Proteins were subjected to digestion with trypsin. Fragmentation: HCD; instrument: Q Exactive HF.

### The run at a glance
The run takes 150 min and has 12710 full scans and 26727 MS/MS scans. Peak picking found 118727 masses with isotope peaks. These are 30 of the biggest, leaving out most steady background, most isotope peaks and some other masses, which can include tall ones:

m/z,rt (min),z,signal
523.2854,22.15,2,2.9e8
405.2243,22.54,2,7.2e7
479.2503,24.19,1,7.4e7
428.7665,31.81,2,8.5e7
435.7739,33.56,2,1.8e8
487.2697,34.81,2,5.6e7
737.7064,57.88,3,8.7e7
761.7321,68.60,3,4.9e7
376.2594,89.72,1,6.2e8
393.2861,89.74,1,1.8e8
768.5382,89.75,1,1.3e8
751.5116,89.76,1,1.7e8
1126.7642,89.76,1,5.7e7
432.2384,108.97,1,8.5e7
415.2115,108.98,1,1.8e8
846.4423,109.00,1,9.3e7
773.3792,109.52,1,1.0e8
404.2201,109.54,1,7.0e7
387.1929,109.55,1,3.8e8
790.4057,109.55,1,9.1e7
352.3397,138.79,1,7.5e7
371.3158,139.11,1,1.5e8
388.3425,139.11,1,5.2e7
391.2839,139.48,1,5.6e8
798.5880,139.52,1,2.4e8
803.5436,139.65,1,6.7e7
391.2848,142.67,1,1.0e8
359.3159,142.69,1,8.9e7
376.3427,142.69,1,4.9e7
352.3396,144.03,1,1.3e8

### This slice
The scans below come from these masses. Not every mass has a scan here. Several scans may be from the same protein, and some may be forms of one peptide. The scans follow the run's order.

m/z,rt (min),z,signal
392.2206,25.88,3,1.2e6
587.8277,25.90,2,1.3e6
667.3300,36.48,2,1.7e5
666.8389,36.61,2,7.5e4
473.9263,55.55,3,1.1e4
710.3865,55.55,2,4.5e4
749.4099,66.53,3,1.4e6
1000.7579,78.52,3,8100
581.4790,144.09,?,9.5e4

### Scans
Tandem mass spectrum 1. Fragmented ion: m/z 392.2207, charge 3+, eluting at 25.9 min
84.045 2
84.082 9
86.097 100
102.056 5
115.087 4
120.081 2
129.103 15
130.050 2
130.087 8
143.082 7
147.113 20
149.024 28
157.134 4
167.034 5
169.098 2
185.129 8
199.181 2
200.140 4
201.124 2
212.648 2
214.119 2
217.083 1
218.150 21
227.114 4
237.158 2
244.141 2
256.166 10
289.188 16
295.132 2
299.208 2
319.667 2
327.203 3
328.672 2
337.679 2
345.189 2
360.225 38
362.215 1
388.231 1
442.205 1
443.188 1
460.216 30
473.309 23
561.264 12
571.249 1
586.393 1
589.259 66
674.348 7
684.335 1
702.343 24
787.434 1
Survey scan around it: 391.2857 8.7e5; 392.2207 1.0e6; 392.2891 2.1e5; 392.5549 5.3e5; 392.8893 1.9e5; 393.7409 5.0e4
Assignments: {"y1": 147.113, "y2": 218.150, "y3": 289.188, "y4": 360.225, "y5": 473.309, "y5++": 237.158, "y6": 586.393, "b6": 589.259, "b6++": 295.132, "b7": 702.343, "y1-H2O": 129.103, "y1-NH3": 130.087, "y2-H2O": 200.140, "y2-NH3": 201.124, "b3-H2O++": 143.082, "b6-H2O": 571.249, "b7-H2O": 684.335, "a6": 561.264, "a7": 674.348, "IA-CO internal": 157.134, "IA internal": 185.129, "AAA internal": 214.119, "IAA internal": 256.166, "IAAA internal": 327.203, "Imm-K-NH3": 84.082, "Imm-L/I": 86.097}
Leading candidate: SSKGNDIIAAAK, 99%

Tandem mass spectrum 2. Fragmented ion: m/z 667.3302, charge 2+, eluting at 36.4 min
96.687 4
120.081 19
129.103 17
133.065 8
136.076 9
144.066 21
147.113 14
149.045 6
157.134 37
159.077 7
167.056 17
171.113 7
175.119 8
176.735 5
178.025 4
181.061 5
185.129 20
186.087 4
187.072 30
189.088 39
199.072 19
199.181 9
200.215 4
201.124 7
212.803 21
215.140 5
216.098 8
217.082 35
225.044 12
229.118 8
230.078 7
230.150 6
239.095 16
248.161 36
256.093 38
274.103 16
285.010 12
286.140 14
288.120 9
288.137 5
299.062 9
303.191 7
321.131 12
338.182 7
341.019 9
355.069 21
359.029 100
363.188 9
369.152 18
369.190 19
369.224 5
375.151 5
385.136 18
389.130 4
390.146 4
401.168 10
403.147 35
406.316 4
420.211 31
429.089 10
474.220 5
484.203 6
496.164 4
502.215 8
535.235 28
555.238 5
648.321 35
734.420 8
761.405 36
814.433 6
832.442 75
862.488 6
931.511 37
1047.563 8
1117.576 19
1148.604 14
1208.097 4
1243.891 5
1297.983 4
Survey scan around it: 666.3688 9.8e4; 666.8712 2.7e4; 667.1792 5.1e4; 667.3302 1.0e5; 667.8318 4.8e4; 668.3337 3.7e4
Assignments: {"y1": 175.119, "y8": 832.442, "y11": 1117.576, "b2": 217.082, "b3": 274.103, "b4": 389.130, "b5": 502.215, "b2-H2O": 199.072, "b3-H2O": 256.093, "b5-H2O": 484.203, "a2": 189.088, "a5": 474.220, "GN[Deamidated]I internal": 286.140}
Leading candidate: SEGN[Deamidated]IMSPTLAGR, 40%

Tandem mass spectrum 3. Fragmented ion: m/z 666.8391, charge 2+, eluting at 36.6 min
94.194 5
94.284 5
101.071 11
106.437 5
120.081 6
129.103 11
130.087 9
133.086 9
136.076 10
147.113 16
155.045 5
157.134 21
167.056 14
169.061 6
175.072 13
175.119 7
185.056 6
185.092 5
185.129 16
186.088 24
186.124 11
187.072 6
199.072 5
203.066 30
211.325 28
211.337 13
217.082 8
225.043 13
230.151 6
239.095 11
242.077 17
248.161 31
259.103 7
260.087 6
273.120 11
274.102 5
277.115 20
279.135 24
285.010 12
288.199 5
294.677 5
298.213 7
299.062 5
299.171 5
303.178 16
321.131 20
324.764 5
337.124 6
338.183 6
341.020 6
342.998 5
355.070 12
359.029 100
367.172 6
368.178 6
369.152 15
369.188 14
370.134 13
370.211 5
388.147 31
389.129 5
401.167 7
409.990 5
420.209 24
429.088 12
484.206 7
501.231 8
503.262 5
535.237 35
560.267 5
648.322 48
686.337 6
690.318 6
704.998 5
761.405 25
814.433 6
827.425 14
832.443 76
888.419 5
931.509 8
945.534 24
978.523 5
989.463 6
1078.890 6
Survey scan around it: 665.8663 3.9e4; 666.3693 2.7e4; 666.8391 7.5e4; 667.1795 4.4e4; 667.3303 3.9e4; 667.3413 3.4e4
Assignments: {"y1": 175.119, "y3": 303.178, "y8": 832.443, "b2": 217.082, "b3": 274.102, "b4": 388.147, "b5": 501.231, "y6-NH3++": 299.171, "b2-H2O": 199.072, "b4-H2O": 370.134, "b5-NH3": 484.206}
Leading candidate: SEGNIMSPTLAGR, 90%

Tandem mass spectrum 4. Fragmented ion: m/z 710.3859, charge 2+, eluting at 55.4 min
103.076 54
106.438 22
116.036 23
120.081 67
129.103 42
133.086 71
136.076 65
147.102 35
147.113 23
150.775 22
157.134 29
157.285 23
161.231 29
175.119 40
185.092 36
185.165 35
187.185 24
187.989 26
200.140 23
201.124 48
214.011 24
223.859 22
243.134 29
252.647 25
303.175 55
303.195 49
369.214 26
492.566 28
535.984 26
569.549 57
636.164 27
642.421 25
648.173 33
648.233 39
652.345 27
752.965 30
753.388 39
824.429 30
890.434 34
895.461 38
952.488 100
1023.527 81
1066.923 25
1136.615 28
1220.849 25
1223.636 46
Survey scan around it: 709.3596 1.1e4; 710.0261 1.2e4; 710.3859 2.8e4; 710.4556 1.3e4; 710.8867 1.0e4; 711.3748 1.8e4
Assignments: {"y1": 175.119, "y7": 753.388, "y8": 824.429, "y9": 895.461, "y10": 952.488, "y11": 1023.527, "y12": 1136.615, "y13": 1223.636, "y14-NH3++": 652.345, "PSLA internal": 369.214, "Imm-Y": 136.076}
Leading candidate: VPSLAGAAGYISSAR, 99%

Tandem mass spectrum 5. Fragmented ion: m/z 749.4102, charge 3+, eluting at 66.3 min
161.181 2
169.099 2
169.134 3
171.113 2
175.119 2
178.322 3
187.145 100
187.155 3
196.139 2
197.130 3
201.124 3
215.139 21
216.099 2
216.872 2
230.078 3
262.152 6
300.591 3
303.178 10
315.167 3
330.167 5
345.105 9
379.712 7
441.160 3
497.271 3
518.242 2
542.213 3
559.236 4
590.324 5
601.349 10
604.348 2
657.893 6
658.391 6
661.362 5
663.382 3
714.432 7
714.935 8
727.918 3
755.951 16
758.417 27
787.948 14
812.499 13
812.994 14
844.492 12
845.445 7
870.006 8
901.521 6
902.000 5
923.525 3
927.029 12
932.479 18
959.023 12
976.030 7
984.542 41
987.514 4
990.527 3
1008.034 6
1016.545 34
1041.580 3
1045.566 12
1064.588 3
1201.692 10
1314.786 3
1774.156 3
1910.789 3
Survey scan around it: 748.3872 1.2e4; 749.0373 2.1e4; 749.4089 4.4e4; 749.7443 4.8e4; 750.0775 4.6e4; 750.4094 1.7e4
Assignments: none
Leading candidate: no peptide assigned

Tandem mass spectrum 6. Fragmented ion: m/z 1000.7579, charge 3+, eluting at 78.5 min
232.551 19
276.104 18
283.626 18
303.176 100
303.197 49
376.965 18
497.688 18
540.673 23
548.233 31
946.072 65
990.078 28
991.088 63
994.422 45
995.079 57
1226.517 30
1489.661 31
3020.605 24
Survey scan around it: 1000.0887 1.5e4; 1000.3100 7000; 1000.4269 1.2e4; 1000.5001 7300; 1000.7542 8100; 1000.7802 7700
Assignments: {"y2": 303.176, "b21++": 1226.517, "p-NH3+++": 995.079}
Leading candidate: HGM[Oxidation]DEFISSNPC[Carbamidomethyl]NFDHASLFEM[Oxidation]VQR, 55%

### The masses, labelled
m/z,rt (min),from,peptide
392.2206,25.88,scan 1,SSKGNDIIAAAK
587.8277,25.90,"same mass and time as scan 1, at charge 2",SSKGNDIIAAAK
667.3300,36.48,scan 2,SEGN[Deamidated]IMSPTLAGR (only a guess)
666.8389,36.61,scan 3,SEGNIMSPTLAGR
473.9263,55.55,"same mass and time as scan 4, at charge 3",VPSLAGAAGYISSAR
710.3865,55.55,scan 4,VPSLAGAAGYISSAR
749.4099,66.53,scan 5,unlabelled
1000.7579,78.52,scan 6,HGM[Oxidation]DEFISSNPC[Carbamidomethyl]NFDHASLFEM[Oxidation]VQR (uncertain)
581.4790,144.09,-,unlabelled